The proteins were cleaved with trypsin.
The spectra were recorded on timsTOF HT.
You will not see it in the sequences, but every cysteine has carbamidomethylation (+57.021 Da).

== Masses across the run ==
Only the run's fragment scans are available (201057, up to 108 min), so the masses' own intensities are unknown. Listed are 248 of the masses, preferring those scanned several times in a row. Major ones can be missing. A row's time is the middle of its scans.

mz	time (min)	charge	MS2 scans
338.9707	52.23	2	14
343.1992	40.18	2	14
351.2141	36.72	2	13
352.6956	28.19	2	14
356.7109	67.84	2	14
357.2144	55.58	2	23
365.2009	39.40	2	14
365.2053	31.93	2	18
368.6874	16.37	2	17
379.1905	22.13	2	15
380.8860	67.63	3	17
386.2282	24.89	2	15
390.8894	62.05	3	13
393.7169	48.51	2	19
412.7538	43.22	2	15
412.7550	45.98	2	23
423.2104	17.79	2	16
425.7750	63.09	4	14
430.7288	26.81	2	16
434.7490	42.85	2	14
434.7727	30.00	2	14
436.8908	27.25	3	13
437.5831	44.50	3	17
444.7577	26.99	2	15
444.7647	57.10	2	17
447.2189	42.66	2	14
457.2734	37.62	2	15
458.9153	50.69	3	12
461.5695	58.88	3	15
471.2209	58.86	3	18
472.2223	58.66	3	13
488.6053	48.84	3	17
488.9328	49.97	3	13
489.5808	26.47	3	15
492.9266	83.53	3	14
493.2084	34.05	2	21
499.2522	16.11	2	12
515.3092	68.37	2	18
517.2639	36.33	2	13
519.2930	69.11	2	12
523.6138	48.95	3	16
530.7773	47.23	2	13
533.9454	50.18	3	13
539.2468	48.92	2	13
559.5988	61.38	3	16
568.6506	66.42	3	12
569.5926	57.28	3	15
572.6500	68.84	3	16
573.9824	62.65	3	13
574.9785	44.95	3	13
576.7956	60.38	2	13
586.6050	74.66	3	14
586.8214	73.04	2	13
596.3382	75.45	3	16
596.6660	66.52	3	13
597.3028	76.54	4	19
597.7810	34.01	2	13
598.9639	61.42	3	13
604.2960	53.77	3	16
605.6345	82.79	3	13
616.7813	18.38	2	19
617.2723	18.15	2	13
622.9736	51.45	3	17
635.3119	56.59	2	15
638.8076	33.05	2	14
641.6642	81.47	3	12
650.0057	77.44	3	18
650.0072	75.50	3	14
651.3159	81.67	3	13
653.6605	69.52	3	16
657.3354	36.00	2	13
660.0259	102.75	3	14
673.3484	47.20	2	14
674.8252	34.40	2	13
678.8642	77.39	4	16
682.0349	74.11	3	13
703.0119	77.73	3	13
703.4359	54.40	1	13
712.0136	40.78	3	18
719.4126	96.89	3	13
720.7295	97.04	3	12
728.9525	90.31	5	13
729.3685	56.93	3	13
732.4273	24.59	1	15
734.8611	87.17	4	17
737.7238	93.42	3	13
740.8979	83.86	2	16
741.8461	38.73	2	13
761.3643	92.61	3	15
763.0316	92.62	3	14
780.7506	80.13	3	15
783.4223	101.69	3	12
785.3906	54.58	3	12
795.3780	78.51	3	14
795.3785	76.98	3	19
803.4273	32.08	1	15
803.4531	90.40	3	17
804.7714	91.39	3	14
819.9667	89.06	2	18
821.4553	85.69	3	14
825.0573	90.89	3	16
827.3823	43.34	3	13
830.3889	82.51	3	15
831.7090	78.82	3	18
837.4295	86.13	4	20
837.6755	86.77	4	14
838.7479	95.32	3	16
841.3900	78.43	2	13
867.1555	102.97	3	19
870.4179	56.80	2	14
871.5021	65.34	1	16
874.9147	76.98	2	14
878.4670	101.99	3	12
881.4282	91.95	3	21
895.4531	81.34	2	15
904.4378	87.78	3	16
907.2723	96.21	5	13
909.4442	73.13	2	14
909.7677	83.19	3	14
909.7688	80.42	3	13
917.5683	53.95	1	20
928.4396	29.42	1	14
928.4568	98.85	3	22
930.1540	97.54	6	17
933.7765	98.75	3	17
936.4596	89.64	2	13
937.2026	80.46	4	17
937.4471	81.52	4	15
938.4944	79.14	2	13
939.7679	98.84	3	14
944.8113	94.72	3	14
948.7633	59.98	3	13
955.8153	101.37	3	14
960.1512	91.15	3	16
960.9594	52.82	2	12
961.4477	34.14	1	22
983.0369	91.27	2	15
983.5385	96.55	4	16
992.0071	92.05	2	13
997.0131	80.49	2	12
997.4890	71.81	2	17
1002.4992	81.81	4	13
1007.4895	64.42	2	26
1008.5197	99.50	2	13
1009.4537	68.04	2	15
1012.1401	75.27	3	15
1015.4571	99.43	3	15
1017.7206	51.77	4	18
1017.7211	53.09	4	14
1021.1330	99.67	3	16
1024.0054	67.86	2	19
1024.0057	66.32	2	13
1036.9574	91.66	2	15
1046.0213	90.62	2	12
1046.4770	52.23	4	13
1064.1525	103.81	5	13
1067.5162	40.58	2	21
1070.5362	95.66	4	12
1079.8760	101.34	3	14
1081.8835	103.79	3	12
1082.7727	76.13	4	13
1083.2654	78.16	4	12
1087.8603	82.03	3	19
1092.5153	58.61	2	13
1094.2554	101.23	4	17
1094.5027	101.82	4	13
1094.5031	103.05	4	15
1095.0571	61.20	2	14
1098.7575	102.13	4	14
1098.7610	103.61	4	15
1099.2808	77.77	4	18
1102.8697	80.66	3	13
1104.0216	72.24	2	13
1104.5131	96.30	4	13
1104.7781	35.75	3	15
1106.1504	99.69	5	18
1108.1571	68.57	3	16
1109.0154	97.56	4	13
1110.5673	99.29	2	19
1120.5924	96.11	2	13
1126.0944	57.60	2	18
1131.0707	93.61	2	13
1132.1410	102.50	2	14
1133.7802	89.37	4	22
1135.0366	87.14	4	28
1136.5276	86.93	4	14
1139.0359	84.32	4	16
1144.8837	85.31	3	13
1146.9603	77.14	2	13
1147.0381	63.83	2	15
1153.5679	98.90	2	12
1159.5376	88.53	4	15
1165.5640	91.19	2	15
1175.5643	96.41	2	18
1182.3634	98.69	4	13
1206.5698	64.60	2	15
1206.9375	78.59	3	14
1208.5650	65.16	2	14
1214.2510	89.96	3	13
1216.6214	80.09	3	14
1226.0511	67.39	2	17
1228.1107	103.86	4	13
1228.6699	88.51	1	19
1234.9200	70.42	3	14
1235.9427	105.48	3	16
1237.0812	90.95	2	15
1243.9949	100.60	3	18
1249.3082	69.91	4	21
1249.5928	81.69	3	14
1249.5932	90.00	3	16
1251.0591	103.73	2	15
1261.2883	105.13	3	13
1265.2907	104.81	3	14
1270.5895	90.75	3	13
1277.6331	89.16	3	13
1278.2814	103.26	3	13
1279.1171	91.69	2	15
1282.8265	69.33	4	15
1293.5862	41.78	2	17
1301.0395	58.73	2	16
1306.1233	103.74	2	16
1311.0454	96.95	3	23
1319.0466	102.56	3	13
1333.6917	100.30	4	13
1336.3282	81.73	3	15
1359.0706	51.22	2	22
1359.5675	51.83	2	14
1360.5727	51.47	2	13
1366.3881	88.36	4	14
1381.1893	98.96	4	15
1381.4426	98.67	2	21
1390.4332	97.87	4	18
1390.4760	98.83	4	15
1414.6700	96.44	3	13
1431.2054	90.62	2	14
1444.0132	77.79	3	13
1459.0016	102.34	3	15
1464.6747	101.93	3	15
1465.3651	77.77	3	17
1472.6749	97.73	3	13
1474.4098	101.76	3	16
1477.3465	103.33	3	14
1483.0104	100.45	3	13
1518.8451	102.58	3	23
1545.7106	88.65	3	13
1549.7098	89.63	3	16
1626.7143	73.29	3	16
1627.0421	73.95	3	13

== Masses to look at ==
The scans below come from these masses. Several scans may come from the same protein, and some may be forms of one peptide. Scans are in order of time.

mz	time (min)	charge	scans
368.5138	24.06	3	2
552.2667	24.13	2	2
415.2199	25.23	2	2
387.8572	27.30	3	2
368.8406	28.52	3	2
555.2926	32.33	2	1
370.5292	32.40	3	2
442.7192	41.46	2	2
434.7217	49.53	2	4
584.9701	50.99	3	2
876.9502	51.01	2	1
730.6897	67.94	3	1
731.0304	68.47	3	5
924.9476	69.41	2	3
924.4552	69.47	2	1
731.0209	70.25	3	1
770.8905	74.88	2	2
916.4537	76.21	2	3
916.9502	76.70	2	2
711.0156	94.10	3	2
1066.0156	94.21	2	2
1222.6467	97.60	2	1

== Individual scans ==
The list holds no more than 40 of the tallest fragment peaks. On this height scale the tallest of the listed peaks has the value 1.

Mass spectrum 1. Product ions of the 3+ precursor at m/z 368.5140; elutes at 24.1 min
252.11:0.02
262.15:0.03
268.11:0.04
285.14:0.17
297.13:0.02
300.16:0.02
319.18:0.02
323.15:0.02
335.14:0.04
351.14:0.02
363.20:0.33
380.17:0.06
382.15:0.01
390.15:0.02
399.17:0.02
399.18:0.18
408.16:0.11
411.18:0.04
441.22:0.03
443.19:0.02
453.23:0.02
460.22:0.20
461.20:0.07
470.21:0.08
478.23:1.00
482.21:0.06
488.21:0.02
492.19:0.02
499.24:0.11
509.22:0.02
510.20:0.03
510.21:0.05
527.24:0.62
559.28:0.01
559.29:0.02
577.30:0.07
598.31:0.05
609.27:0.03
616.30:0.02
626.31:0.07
Explained peaks: 262.15: y2 | 363.20: y3 | 478.23: y4 | 577.30: y5 | 285.14: b2 | 399.18: b3 | 470.21: b4 | 527.24: b5 | 626.31: b6 | 460.22: y4-H2O | 461.20: y4-NH3 | 559.29: y5-H2O | 616.30: y6-H2O | 382.15: b3-NH3 | 509.22: b5-H2O | 510.21: b5-NH3 | 609.27: b6-NH3 | 499.24: a5 | 598.31: a6 | 252.11: internal-HN | 323.15: internal-HNA | 380.17: internal-HNAG
Candidates: {"FHNAGVDTSR": "99%"}

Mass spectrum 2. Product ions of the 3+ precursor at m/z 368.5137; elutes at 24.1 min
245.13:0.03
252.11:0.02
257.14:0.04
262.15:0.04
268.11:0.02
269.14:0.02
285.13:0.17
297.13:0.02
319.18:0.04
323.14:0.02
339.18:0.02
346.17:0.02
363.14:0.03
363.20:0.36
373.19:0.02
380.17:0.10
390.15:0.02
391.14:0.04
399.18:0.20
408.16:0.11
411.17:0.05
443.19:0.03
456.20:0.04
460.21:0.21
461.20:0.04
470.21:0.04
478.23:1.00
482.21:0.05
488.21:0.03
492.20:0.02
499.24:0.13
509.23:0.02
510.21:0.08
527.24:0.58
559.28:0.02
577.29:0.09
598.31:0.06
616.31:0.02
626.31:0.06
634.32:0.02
The same precursor as scan 1 and at about the same time. Recurring here: scan 1's b3, b4, b5, b6, y2, y3, y4 and y5.
Explained peaks: 262.15: y2 | 363.20: y3 | 478.23: y4 | 577.29: y5 | 634.32: y6 | 285.13: b2 | 399.18: b3 | 470.21: b4 | 527.24: b5 | 626.31: b6 | 245.13: y2-NH3 | 346.17: y3-NH3 | 460.21: y4-H2O | 461.20: y4-NH3 | 559.28: y5-H2O | 616.31: y6-H2O | 510.21: b5-NH3 | 456.20: b9-H2O++ | 257.14: a2 | 499.24: a5 | 598.31: a6 | 323.14: internal-HNA | 380.17: internal-HNAG
Candidates: {"FHNAGVDTSR": "99%"}

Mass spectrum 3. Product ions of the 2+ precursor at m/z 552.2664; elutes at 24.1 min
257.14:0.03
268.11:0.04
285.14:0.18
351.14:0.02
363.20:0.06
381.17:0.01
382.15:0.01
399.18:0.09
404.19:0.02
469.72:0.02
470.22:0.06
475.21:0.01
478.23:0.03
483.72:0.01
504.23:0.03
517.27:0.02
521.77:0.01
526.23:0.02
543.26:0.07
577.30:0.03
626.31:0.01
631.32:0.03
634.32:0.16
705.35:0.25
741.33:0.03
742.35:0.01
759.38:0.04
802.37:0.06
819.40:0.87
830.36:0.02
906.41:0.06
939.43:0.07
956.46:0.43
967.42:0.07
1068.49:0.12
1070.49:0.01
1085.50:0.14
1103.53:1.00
Same neutral mass as scan 2, at another charge and at about the same time. Recurring here: scan 2's b2, b3, b4, b6, y3, y4, y5 and y6.
Explained peaks: 363.20: y3 | 478.23: y4 | 577.30: y5 | 634.32: y6 | 705.35: y7 | 819.40: y8 | 956.46: y9 | 285.14: b2 | 399.18: b3 | 470.22: b4 | 626.31: b6 | 741.33: b7 | 802.37: y8-NH3 | 939.43: y9-NH3 | 381.17: b3-H2O | 382.15: b3-NH3 | 257.14: a2 | 543.26: precursor-H2O++ | 1103.53: precursor
Candidates: {"FHNAGVDTSR": "99%"}

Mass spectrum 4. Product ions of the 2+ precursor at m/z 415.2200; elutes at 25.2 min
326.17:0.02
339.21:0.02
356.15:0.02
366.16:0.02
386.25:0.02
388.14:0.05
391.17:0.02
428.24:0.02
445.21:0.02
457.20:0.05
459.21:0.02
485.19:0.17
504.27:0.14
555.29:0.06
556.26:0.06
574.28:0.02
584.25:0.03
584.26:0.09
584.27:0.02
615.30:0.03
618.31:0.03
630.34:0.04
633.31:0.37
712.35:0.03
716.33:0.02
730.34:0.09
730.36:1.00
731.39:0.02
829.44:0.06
Explained peaks: 504.27: y4 | 633.31: y5 | 730.36: y6 | 326.17: b3 | 584.26: b5 | 615.30: y5-H2O | 712.35: y6-H2O | 356.15: internal-PEE | 388.14: internal-EEE | 485.19: internal-PEEE
Candidates: {"VPEEEVK": "80%"}

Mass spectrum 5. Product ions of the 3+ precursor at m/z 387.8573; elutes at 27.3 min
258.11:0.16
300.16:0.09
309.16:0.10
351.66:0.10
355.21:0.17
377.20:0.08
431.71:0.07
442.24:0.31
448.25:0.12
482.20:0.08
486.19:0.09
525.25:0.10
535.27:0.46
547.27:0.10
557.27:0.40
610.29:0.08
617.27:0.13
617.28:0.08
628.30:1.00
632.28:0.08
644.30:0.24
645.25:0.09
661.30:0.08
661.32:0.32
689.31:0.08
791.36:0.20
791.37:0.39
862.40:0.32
Explained peaks: 355.21: y3 | 442.24: y4 | 557.27: y5 | 628.30: y6 | 791.37: y7 | 862.40: y8 | 431.71: y8++ | 300.16: b3 | 610.29: y6-H2O | 258.11: internal-DAA
Candidates: {"IDAAYADSHAK": "99%"}

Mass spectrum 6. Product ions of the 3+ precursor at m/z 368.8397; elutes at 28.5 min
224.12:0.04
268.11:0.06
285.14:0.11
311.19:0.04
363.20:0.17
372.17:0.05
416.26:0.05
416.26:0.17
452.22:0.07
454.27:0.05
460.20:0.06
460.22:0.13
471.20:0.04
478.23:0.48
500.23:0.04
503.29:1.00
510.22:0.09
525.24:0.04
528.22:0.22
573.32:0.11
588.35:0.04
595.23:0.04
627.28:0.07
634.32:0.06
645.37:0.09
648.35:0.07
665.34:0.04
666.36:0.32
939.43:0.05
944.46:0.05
Against scan 1, this peptide measures about 0.98 Da heavier. Shared peaks include scan 1's b2, y3 and y4. Moved by the same mass: scan 1's b5 to 528.22, b6 to 627.28.
Explained peaks: 363.20: y3 | 478.23: y4 | 634.32: y6 | 285.14: b2 | 471.20: b4 | 528.22: b5 | 627.28: b6 | 460.22: y4-H2O | 939.43: y9-H2O | 510.22: b5-H2O | 372.17: a3
Candidates: {"FHN(deam)AGVDTSR": "95%"}

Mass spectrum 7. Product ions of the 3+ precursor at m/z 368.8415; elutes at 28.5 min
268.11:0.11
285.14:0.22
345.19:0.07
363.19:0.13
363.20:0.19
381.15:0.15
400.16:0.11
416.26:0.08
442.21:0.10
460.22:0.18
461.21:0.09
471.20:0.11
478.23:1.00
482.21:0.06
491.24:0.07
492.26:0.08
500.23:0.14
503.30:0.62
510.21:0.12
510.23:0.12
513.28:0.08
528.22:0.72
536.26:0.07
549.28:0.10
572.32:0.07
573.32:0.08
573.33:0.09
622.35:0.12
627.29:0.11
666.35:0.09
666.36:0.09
Same precursor as scan 6 and at about the same time. Recurring here: that scan's b2, b4, b5, b6, y3 and y4.
Explained peaks: 363.19: y3 | 478.23: y4 | 285.14: b2 | 400.16: b3 | 471.20: b4 | 528.22: b5 | 627.29: b6 | 345.19: y3-H2O | 460.22: y4-H2O | 510.21: b5-H2O | 500.23: a5 | 381.15: internal-HN(deam)AG
Candidates: {"FHN(deam)AGVDTSR": "98%"}

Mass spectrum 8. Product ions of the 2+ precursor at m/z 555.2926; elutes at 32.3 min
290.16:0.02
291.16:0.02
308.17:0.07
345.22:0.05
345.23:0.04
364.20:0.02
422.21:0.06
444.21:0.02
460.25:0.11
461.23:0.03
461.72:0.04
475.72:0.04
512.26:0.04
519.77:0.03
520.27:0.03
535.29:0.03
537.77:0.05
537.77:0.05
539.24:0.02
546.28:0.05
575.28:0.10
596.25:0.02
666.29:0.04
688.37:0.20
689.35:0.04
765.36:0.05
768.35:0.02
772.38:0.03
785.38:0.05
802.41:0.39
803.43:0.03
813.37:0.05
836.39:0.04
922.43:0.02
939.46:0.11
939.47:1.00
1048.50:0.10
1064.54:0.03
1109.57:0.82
Explained peaks: 345.22: y3 | 460.25: y4 | 575.28: y5 | 688.37: y6 | 802.41: y7 | 939.47: y8 | 519.77: y9++ | 308.17: b3 | 422.21: b4 | 535.29: b5 | 765.36: b7 | 836.39: b8 | 785.38: y7-NH3 | 922.43: y8-NH3 | 461.23: y8-H2O++ | 461.72: y8-NH3++ | 290.16: b3-H2O | 546.28: precursor-H2O++ | 1109.57: precursor | 520.27: y9++ isotope
Candidates: {"AVHNLDDAVR": "99%"}

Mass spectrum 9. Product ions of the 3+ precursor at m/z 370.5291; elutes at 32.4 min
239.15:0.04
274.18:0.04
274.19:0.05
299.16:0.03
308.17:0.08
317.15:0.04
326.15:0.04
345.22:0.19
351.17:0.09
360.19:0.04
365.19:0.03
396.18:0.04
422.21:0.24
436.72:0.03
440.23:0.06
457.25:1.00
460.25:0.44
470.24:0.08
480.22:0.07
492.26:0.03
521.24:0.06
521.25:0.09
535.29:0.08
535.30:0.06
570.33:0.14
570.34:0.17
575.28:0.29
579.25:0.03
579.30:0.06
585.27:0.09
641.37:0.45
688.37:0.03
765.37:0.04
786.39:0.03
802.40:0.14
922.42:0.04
The same neutral mass as scan 8, at another charge and at about the same time. The peaks in common include that scan's b3, b4, b5, y3, y4, y5, y6 and y7.
Explained peaks: 274.19: y2 | 345.22: y3 | 460.25: y4 | 575.28: y5 | 688.37: y6 | 802.40: y7 | 470.24: y8++ | 308.17: b3 | 422.21: b4 | 535.30: b5 | 922.42: y8-NH3 | 317.15: b6-NH3++ | 480.22: internal-HNLD
Candidates: {"AVHNLDDAVR": "99%"}

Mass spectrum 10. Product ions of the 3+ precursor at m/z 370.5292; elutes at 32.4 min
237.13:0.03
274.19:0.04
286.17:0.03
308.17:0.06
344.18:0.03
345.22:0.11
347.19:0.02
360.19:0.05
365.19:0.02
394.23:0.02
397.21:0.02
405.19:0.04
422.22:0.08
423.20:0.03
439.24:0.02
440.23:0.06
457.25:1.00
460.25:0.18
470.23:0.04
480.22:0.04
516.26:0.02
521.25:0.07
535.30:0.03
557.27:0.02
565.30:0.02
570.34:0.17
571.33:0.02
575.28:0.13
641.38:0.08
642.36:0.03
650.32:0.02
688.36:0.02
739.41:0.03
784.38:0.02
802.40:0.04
The same precursor as scan 9 and at about the same time. The peaks in common include scan 9's b5, y2, y3, y4, y5, y6, y7 and y8++.
Explained peaks: 274.19: y2 | 345.22: y3 | 460.25: y4 | 575.28: y5 | 688.36: y6 | 802.40: y7 | 470.23: y8++ | 308.17: b3 | 422.22: b4 | 535.30: b5 | 650.32: b6 | 557.27: y5-H2O | 784.38: y7-H2O | 405.19: b4-NH3 | 365.19: internal-HNL | 480.22: internal-HNLD
Candidates: {"AVHNLDDAVR": "99%"}

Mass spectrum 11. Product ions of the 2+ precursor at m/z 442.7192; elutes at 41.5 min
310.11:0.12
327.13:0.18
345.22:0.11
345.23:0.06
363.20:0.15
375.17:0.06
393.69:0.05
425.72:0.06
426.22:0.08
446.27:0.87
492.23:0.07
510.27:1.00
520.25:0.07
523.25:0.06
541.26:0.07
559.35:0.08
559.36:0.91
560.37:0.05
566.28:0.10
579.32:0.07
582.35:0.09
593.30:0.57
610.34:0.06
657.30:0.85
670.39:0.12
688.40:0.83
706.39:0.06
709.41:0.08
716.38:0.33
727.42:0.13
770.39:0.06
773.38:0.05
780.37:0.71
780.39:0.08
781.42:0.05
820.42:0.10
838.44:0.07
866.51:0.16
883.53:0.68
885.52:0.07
Explained peaks: 363.20: y3 | 510.27: y4 | 657.30: y5 | 770.39: y6 | 375.17: b3 | 593.30: y5-CH4SO | 706.39: y6-CH4SO
Candidates: {"NLM(ox)FSTR": "95%"}

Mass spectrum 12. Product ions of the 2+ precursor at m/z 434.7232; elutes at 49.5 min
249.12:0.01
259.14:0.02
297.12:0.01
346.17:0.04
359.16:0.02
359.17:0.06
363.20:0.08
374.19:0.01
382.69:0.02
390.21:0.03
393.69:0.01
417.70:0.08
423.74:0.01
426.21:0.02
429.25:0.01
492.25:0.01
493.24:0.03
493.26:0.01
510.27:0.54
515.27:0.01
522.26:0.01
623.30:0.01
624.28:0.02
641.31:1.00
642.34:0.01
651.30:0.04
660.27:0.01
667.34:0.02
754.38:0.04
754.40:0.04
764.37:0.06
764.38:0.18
Against scan 11, this peptide measures about 15.99 Da lighter. Shared peaks include scan 11's y3 and y4. Moved by the same mass: scan 11's b3 to 359.17, y5 to 641.31, y6 to 754.40.
Explained peaks: 363.20: y3 | 510.27: y4 | 641.31: y5 | 754.40: y6 | 359.17: b3 | 259.14: y2-NH3 | 346.17: y3-NH3 | 493.24: y4-NH3 | 623.30: y5-H2O | 624.28: y5-NH3 | 426.21: precursor-NH3++
Candidates: {"NLMFSTR": "99%"}

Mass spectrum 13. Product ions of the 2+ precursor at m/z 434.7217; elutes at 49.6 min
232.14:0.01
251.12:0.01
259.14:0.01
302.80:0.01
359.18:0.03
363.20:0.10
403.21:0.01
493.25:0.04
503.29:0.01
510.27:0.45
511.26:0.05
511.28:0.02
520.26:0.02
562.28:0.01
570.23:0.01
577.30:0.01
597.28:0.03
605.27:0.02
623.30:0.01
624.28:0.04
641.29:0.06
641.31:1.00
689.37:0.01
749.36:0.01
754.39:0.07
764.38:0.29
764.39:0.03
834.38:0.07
The same precursor as scan 12 and at about the same time. Recurring here: scan 12's b3, y3, y4, y5 and y6.
Explained peaks: 363.20: y3 | 510.27: y4 | 641.31: y5 | 754.39: y6 | 359.18: b3 | 259.14: y2-NH3 | 493.25: y4-NH3 | 623.30: y5-H2O | 624.28: y5-NH3
Candidates: {"NLMFSTR": "99%"}

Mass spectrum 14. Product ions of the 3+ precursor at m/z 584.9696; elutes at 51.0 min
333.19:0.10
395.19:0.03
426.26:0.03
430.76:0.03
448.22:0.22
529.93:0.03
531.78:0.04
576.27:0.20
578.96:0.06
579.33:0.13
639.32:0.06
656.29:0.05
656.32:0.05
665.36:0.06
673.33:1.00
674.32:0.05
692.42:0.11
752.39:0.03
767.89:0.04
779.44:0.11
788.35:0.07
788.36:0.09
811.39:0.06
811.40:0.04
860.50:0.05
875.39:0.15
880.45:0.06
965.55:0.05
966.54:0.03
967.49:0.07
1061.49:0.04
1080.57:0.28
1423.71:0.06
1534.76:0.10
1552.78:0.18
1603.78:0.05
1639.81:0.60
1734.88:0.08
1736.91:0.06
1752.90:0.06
Explained peaks: 333.19: y3 | 448.22: y4 | 576.27: y5 | 673.33: y6 | 788.35: y7 | 875.39: y8 | 1061.49: y10 | 656.32: y12++ | 1552.78: y14 | 1639.81: y15 | 579.33: b5 | 692.42: b6 | 779.44: b7 | 965.55: b9 | 1080.57: b10 | 656.29: y6-NH3 | 1534.76: y14-H2O | 767.89: y14-H2O++ | 811.40: y15-H2O++ | 860.50: b8-H2O | 430.76: b8-H2O++ | 531.78: b10-H2O++ | 578.96: precursor-H2O+++ | 1752.90: precursor
Candidates: {"ISQIHLSVSDPQDGTR": "99%"}

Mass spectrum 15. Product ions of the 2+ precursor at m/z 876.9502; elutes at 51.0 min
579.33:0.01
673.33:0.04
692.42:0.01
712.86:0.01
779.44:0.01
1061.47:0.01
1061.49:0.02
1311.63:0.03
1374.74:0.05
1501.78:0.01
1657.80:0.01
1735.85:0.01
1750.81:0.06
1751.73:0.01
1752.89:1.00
Same neutral mass as scan 14, at another charge and at about the same time. Recurring here: that scan's b5, b6, b7, y6 and y10.
Explained peaks: 673.33: y6 | 1061.49: y10 | 1311.63: y12 | 712.86: y13++ | 579.33: b5 | 692.42: b6 | 779.44: b7 | 1752.89: precursor
Candidates: {"ISQIHLSVSDPQDGTR": "90%"}

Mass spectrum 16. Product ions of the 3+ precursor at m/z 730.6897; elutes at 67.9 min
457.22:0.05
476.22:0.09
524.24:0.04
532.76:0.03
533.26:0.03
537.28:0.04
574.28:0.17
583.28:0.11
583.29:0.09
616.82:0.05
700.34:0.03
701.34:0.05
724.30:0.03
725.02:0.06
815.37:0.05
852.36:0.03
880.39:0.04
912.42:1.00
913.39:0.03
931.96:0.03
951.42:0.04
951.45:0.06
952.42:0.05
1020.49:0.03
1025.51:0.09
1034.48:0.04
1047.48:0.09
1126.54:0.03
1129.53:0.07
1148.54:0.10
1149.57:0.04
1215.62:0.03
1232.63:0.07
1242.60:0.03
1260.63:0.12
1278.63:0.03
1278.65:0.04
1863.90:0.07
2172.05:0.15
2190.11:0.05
Explained peaks: 537.28: y4 | 700.34: y5 | 815.37: y6 | 912.42: y7 | 1025.51: y8 | 1126.54: y9 | 880.39: b8 | 951.42: b9 | 476.22: b9++ | 532.76: b10++ | 583.28: b11++ | 1278.65: b12 | 951.45: b17++ | 1047.48: b10-NH3 | 524.24: b10-NH3++ | 1148.54: b11-NH3 | 574.28: b11-H2O++ | 1260.63: b12-H2O | 725.02: precursor-NH3+++ | 533.26: b10++ isotope | 952.42: b9 isotope
Candidates: {"VQTEHNGNALTLPDYFTNR": "99%"}

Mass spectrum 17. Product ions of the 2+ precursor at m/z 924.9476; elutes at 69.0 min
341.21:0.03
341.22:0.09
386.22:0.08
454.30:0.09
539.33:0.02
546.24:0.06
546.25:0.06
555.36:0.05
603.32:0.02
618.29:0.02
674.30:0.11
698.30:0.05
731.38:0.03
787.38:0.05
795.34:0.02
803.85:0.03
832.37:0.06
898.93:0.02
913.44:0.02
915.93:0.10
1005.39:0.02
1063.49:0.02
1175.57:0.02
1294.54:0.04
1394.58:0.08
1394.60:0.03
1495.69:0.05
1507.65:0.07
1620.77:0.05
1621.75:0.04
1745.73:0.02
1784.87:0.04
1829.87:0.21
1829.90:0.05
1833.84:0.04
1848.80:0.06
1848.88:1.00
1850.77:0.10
Explained peaks: 386.22: y3 | 546.25: y4 | 674.30: y6 | 787.38: y7 | 1294.54: y12 | 698.30: y13++ | 1621.75: y15 | 341.22: b3 | 454.30: b4 | 555.36: b5 | 1175.57: b11 | 913.44: b9-H2O | 915.93: precursor-H2O++ | 1848.88: precursor
Candidates: {"LNILTN(deam)GGM(ox)MLGACPNR": "65%", "LNILTN(deam)GGMM(ox)LGACPNR": "20%"}
The site of the modification is ambiguous.

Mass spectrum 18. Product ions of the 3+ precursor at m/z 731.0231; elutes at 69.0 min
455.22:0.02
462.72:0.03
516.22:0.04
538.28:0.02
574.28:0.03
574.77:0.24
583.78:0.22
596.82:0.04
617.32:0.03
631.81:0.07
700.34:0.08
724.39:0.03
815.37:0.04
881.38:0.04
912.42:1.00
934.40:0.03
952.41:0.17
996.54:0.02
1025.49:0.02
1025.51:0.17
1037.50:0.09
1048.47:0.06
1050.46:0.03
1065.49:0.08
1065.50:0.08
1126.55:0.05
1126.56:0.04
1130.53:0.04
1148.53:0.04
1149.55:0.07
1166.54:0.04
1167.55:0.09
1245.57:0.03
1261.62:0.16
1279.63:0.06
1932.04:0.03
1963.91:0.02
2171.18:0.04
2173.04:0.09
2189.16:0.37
Against scan 16, the neutral mass is about 1.00 Da heavier. Shared peaks include scan 16's y5, y6, y7, y8 and y9. Moved by the same mass, divided by the ion's charge: scan 16's b8 to 881.38, b9 to 952.41, b11++ to 583.78, b12 to 1279.63.
Explained peaks: 700.34: y5 | 815.37: y6 | 912.42: y7 | 1025.51: y8 | 1126.55: y9 | 1963.91: y17 | 881.38: b8 | 952.41: b9 | 1065.50: b10 | 1166.54: b11 | 583.78: b11++ | 1279.63: b12 | 934.40: b9-H2O | 1048.47: b10-NH3 | 1148.53: b11-H2O | 574.77: b11-H2O++ | 1261.62: b12-H2O | 631.81: b12-NH3++ | 1037.50: a10
Candidates: {"VQTEHN(deam)GNALTLPDYFTNR": "65%", "VQTEHNGN(deam)ALTLPDYFTNR": "20%"}
The site of the modification is ambiguous.

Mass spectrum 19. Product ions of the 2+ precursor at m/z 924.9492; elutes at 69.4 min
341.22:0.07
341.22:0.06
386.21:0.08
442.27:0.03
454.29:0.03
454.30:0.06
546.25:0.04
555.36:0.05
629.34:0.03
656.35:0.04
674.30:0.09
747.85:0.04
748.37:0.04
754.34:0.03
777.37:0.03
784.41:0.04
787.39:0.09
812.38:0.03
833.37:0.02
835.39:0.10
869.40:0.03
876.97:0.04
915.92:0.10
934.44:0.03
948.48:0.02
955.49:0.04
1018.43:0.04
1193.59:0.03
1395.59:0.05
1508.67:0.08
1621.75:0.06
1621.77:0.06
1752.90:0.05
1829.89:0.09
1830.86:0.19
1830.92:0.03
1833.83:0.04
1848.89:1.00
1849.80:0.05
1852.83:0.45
Explained peaks: 386.21: y3 | 546.25: y4 | 674.30: y6 | 787.39: y7 | 934.44: y8 | 1395.59: y13 | 1508.67: y14 | 1621.75: y15 | 341.22: b3 | 454.30: b4 | 555.36: b5 | 784.41: b8 | 915.92: precursor-H2O++ | 1848.89: precursor | 341.22: internal-NIL | 442.27: internal-NILT
Candidates: {"LNILTN(deam)GGMM(ox)LGACPNR": "80%", "LNILTN(deam)GGM(ox)MLGACPNR": "10%"}
The site of the modification is ambiguous.

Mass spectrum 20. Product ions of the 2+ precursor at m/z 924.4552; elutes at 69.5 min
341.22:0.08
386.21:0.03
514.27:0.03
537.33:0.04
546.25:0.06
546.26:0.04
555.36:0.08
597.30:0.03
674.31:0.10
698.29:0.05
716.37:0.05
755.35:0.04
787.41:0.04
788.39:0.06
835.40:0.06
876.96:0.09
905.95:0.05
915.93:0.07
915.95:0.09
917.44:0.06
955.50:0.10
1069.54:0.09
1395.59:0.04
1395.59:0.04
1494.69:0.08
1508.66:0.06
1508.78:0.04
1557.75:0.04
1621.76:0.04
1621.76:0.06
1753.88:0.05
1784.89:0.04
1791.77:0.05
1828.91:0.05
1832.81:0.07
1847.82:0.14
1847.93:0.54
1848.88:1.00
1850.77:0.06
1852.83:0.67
Explained peaks: 386.21: y3 | 546.25: y4 | 674.31: y6 | 341.22: b3 | 555.36: b5 | 537.33: b5-H2O | 915.93: precursor-NH3++
Candidates: {"LNILTNGGMM(ox)LGACPNR": "50%", "LNILTNGGM(ox)MLGACPNR": "40%"}
The site of the modification is ambiguous.

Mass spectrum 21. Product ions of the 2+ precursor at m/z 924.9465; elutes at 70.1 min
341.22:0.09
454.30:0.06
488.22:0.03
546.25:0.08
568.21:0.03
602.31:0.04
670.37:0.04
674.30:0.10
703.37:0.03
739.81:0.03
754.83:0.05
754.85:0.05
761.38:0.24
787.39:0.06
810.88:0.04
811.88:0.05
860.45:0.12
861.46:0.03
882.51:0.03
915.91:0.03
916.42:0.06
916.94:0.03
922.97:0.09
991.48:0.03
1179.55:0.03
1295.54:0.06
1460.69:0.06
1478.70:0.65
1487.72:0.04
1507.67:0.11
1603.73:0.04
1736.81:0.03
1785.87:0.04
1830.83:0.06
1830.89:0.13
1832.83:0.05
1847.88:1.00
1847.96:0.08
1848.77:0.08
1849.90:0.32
Explained peaks: 546.25: y4 | 674.30: y6 | 787.39: y7 | 754.83: y14++ | 341.22: b3 | 454.30: b4 | 670.37: b6 | 1603.73: y15-H2O | 916.42: precursor-NH3++
Candidates: {"LNILTN(deam)GGM(ox)MLGACPNR": "55%", "LNILTNGGMM(ox)LGACPNR with an M+1 precursor": "10%", "LNILTNGGM(ox)MLGACPNR with an M+1 precursor": "5%"}

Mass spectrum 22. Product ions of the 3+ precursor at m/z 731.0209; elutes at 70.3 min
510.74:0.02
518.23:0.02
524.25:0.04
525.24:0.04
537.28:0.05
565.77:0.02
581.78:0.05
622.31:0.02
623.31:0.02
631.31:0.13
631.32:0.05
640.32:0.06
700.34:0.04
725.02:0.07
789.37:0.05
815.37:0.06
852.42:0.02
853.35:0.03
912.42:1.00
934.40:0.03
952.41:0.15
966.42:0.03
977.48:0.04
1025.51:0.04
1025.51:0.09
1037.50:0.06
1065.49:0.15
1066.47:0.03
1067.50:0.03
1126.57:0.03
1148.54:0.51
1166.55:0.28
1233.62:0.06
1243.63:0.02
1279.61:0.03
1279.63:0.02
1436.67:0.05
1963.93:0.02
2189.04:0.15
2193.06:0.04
Compared with scan 16, the neutral mass is about 0.99 Da heavier. Recurring here: scan 16's y4, y5, y6, y7 and y8. Shifted by that mass: scan 16's b9 to 952.41, b12 to 1279.63.
Explained peaks: 537.28: y4 | 700.34: y5 | 815.37: y6 | 912.42: y7 | 1025.51: y8 | 1126.57: y9 | 1963.93: y17 | 952.41: b9 | 1065.49: b10 | 1166.55: b11 | 1279.63: b12 | 640.32: b12++ | 934.40: b9-H2O | 524.25: b10-H2O++ | 1148.54: b11-H2O | 631.31: b12-H2O++ | 1037.50: a10 | 725.02: precursor-H2O+++
Candidates: {"VQTEHN(deam)GNALTLPDYFTNR": "65%", "VQTEHNGN(deam)ALTLPDYFTNR": "15%"}
The site of the modification is ambiguous.

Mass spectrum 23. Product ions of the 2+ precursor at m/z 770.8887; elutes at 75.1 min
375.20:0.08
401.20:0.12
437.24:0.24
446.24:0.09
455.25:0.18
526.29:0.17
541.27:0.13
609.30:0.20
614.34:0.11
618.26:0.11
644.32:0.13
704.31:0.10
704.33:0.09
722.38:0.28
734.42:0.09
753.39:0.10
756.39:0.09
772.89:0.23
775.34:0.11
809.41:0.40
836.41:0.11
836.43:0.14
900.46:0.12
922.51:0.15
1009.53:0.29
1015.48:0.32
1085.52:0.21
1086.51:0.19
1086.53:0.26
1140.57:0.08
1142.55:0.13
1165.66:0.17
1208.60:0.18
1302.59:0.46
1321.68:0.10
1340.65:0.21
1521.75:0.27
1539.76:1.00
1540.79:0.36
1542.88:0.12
Explained peaks: 375.20: y3 | 446.24: y4 | 609.30: y5 | 722.38: y6 | 809.41: y7 | 922.51: y8 | 1009.53: y9 | 1140.57: y10 | 1340.65: y12 | 401.20: b4
Candidates: {"SIAEMSLSLYAAER": "99%"}

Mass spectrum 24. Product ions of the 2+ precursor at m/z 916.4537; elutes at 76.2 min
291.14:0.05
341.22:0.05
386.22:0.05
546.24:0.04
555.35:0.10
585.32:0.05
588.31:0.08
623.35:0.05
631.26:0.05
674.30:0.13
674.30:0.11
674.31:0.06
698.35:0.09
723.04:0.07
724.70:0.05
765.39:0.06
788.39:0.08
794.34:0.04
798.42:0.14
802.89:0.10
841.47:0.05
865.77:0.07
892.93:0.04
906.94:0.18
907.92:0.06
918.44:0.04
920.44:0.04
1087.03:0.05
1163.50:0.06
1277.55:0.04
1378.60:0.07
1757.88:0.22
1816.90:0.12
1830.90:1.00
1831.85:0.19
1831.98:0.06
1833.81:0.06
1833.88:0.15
Explained peaks: 386.22: y3 | 546.24: y4 | 674.30: y6 | 918.44: y8 | 1163.50: y11 | 1277.55: y12 | 1378.60: y13 | 802.89: y15++ | 341.22: b3 | 555.35: b5
Candidates: {"LNILTNGGMMLGACPNR": "99%"}

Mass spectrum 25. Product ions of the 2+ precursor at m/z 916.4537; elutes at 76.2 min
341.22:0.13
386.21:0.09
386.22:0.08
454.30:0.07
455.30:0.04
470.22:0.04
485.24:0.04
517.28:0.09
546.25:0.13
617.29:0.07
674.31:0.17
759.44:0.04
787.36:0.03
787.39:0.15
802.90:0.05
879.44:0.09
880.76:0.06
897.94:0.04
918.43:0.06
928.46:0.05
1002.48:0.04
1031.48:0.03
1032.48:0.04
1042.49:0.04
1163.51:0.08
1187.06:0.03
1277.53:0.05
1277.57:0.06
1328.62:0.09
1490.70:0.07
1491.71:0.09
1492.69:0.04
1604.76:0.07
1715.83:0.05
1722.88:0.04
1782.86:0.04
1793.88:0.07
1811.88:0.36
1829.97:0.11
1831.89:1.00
Same precursor as scan 24 and at about the same time. Shared peaks include that scan's b3, y3, y4, y6, y8, y11, y12 and y15++.
Explained peaks: 386.21: y3 | 546.25: y4 | 617.29: y5 | 674.31: y6 | 787.39: y7 | 918.43: y8 | 1163.51: y11 | 1277.57: y12 | 1491.71: y14 | 1604.76: y15 | 802.90: y15++ | 341.22: b3 | 454.30: b4 | 1831.89: precursor
Candidates: {"LNILTNGGMMLGACPNR": "99%"}

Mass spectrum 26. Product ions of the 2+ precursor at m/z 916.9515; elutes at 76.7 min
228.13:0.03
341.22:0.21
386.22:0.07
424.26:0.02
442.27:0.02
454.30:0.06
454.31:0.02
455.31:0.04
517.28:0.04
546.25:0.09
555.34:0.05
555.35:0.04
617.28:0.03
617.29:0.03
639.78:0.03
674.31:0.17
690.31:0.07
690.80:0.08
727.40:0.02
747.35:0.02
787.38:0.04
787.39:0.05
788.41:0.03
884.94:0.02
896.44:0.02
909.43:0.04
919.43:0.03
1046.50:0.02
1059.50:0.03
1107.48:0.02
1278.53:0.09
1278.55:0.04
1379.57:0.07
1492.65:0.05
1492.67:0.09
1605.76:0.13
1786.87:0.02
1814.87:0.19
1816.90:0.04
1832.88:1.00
Compared with scan 24, the neutral mass is about 1.00 Da heavier. Recurring here: scan 24's b3, b5, y3, y4 and y6. Shifted by that mass: that scan's y12 to 1278.55, y13 to 1379.57.
Explained peaks: 386.22: y3 | 546.25: y4 | 617.28: y5 | 674.31: y6 | 787.39: y7 | 1278.55: y12 | 639.78: y12++ | 1379.57: y13 | 690.31: y13++ | 1492.67: y14 | 1605.76: y15 | 228.13: b2 | 341.22: b3 | 454.30: b4 | 555.35: b5 | 727.40: b7 | 1046.50: b10 | 1832.88: precursor
Candidates: {"LNILTN(deam)GGMMLGACPNR": "60%"}

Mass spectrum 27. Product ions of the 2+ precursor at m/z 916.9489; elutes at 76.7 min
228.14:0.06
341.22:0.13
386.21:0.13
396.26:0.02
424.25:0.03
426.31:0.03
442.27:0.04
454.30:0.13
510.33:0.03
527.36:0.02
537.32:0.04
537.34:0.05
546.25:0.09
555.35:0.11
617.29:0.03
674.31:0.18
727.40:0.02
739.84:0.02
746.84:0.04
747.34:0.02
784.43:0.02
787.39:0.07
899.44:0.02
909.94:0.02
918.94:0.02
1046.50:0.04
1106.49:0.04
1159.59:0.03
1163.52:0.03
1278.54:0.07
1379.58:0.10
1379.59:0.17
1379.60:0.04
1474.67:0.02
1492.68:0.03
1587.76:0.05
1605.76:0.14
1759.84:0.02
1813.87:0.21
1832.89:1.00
Relative to scan 24, this peptide measures about 0.99 Da heavier. Recurring here: scan 24's b3, b5, y3, y4, y6 and y11. Moved by the same mass: scan 24's y12 to 1278.54, y13 to 1379.59.
Explained peaks: 386.21: y3 | 546.25: y4 | 617.29: y5 | 674.31: y6 | 787.39: y7 | 1106.49: y10 | 1163.52: y11 | 1278.54: y12 | 1379.59: y13 | 1492.68: y14 | 746.84: y14++ | 1605.76: y15 | 228.14: b2 | 341.22: b3 | 454.30: b4 | 555.35: b5 | 727.40: b7 | 784.43: b8 | 1046.50: b10 | 1159.59: b11 | 1474.67: y14-H2O | 1587.76: y15-H2O | 537.34: b5-H2O | 426.31: a4 | 527.36: a5 | 1832.89: precursor
Candidates: {"LNILTN(deam)GGMMLGACPNR": "99%"}

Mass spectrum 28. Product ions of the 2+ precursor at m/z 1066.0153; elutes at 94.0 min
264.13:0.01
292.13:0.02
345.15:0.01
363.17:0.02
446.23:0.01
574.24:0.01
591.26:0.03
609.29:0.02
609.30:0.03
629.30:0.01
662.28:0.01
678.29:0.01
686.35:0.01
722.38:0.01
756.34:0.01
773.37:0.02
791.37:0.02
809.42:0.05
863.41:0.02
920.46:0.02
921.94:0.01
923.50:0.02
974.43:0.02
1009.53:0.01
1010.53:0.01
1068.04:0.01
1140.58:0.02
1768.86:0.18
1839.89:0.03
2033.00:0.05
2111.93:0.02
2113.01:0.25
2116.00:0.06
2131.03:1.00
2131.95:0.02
Against scan 23, the neutral mass is about 590.25 Da heavier. Shared peaks include that scan's y4, y5, y6, y7, y9 and y10.
Explained peaks: 446.23: y4 | 609.30: y5 | 722.38: y6 | 809.42: y7 | 1009.53: y9 | 1140.58: y10 | 1768.86: y16 | 1839.89: y17 | 920.46: y17++ | 292.13: b2 | 363.17: b3 | 591.26: b5 | 678.29: b6 | 791.37: b7 | 345.15: b3-H2O | 574.24: b5-NH3 | 773.37: b7-H2O | 974.43: b9-NH3 | 264.13: a2 | 2131.03: precursor | 1010.53: y9 isotope
Candidates: {"QYAPMSIAEMSLSLYAAER": "99%"}

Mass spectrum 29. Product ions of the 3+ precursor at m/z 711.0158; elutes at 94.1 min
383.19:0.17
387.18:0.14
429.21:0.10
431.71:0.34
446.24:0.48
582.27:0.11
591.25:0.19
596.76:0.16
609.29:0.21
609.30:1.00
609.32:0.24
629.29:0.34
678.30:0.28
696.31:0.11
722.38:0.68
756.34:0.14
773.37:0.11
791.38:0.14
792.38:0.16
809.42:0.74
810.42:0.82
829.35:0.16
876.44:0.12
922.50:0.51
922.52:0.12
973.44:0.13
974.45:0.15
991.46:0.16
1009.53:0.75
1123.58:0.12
The same neutral mass as scan 28, in a different charge state and at about the same time. Recurring here: that scan's b5, b6, b7, y4, y5, y6, y7 and y9.
Explained peaks: 446.24: y4 | 609.30: y5 | 722.38: y6 | 809.42: y7 | 922.50: y8 | 1009.53: y9 | 591.25: b5 | 678.30: b6 | 791.38: b7 | 991.46: b9 | 429.21: y4-NH3 | 792.38: y7-NH3 | 773.37: b7-H2O | 973.44: b9-H2O | 974.45: b9-H2O isotope
Candidates: {"QYAPMSIAEMSLSLYAAER": "99%"}

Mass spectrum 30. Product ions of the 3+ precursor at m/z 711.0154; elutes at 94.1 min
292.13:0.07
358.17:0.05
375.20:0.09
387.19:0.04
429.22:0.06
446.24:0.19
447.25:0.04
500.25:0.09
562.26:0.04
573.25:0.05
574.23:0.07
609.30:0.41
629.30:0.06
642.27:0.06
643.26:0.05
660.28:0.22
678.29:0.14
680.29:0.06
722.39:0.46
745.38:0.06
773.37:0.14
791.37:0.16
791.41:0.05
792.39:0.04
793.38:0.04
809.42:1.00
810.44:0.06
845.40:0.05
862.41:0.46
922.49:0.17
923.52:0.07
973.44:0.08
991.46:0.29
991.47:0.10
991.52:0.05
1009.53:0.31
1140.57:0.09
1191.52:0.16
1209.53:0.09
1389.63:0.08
Same precursor as scan 29 and at about the same time. The peaks in common include that scan's b7, b9, y4, y5, y6, y7, y8 and y9.
Explained peaks: 375.20: y3 | 446.24: y4 | 609.30: y5 | 722.39: y6 | 809.42: y7 | 922.49: y8 | 1009.53: y9 | 1140.57: y10 | 292.13: b2 | 678.29: b6 | 791.37: b7 | 862.41: b8 | 991.46: b9 | 1209.53: b11 | 358.17: y3-NH3 | 429.22: y4-NH3 | 791.41: y7-H2O | 792.39: y7-NH3 | 991.52: y9-H2O | 573.25: b5-H2O | 574.23: b5-NH3 | 660.28: b6-H2O | 773.37: b7-H2O | 845.40: b8-NH3 | 973.44: b9-H2O | 1191.52: b11-H2O | 500.25: internal-PMSIA | 629.30: internal-PMSIAE
Candidates: {"QYAPMSIAEMSLSLYAAER": "99%"}

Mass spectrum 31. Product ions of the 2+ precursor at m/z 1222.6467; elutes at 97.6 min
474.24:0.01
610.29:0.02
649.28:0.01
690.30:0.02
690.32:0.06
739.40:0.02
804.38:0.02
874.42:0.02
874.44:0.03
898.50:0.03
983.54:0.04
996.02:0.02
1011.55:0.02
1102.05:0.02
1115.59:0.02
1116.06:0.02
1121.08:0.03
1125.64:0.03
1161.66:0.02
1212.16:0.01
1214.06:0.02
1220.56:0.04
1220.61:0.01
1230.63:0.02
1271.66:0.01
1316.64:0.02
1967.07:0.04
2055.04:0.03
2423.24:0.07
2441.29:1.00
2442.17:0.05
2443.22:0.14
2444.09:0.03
Explained peaks: 474.24: y4 | 690.32: y6 | 874.44: y8 | 1115.59: y10 | 1316.64: y12 | 898.50: b9 | 1125.64: b11 | 2055.04: y19-H2O | 1212.16: precursor-H2O++ | 2441.29: precursor
Candidates: {"VIGVMGLDINLSNLQALSEQGNR with an M+3 precursor": "80%", "VIGVMGLDINLSN(deam)LQALSEQGNR with an M+2 precursor": "5%"}
A deamidated peptide is hard to tell from a heavier isotope of the unmodified one.

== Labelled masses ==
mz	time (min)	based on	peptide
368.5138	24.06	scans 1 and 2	FHNAGVDTSR
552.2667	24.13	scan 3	FHNAGVDTSR
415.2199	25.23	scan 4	VPEEEVK (uncertain)
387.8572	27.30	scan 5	IDAAYADSHAK
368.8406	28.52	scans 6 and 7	FHN(deam)AGVDTSR
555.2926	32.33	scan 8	AVHNLDDAVR
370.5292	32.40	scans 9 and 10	AVHNLDDAVR
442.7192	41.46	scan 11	NLM(ox)FSTR
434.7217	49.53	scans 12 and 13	NLMFSTR
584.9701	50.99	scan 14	ISQIHLSVSDPQDGTR
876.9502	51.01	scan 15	ISQIHLSVSDPQDGTR
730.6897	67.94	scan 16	VQTEHNGNALTLPDYFTNR
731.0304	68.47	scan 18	VQTEHN(deam)GNALTLPDYFTNR (uncertain)
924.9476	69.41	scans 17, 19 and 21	LNILTN(deam)GGMM(ox)LGACPNR (site uncertain)
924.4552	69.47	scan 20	LNILTNGGMM(ox)LGACPNR (site uncertain)
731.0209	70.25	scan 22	VQTEHN(deam)GNALTLPDYFTNR (uncertain)
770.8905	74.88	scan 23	SIAEMSLSLYAAER
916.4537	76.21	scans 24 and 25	LNILTNGGMMLGACPNR
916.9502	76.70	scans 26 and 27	LNILTN(deam)GGMMLGACPNR
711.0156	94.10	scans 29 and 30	QYAPMSIAEMSLSLYAAER
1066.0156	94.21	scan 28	QYAPMSIAEMSLSLYAAER
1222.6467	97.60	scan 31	VIGVMGLDINLSNLQALSEQGNR with an M+3 precursor (uncertain)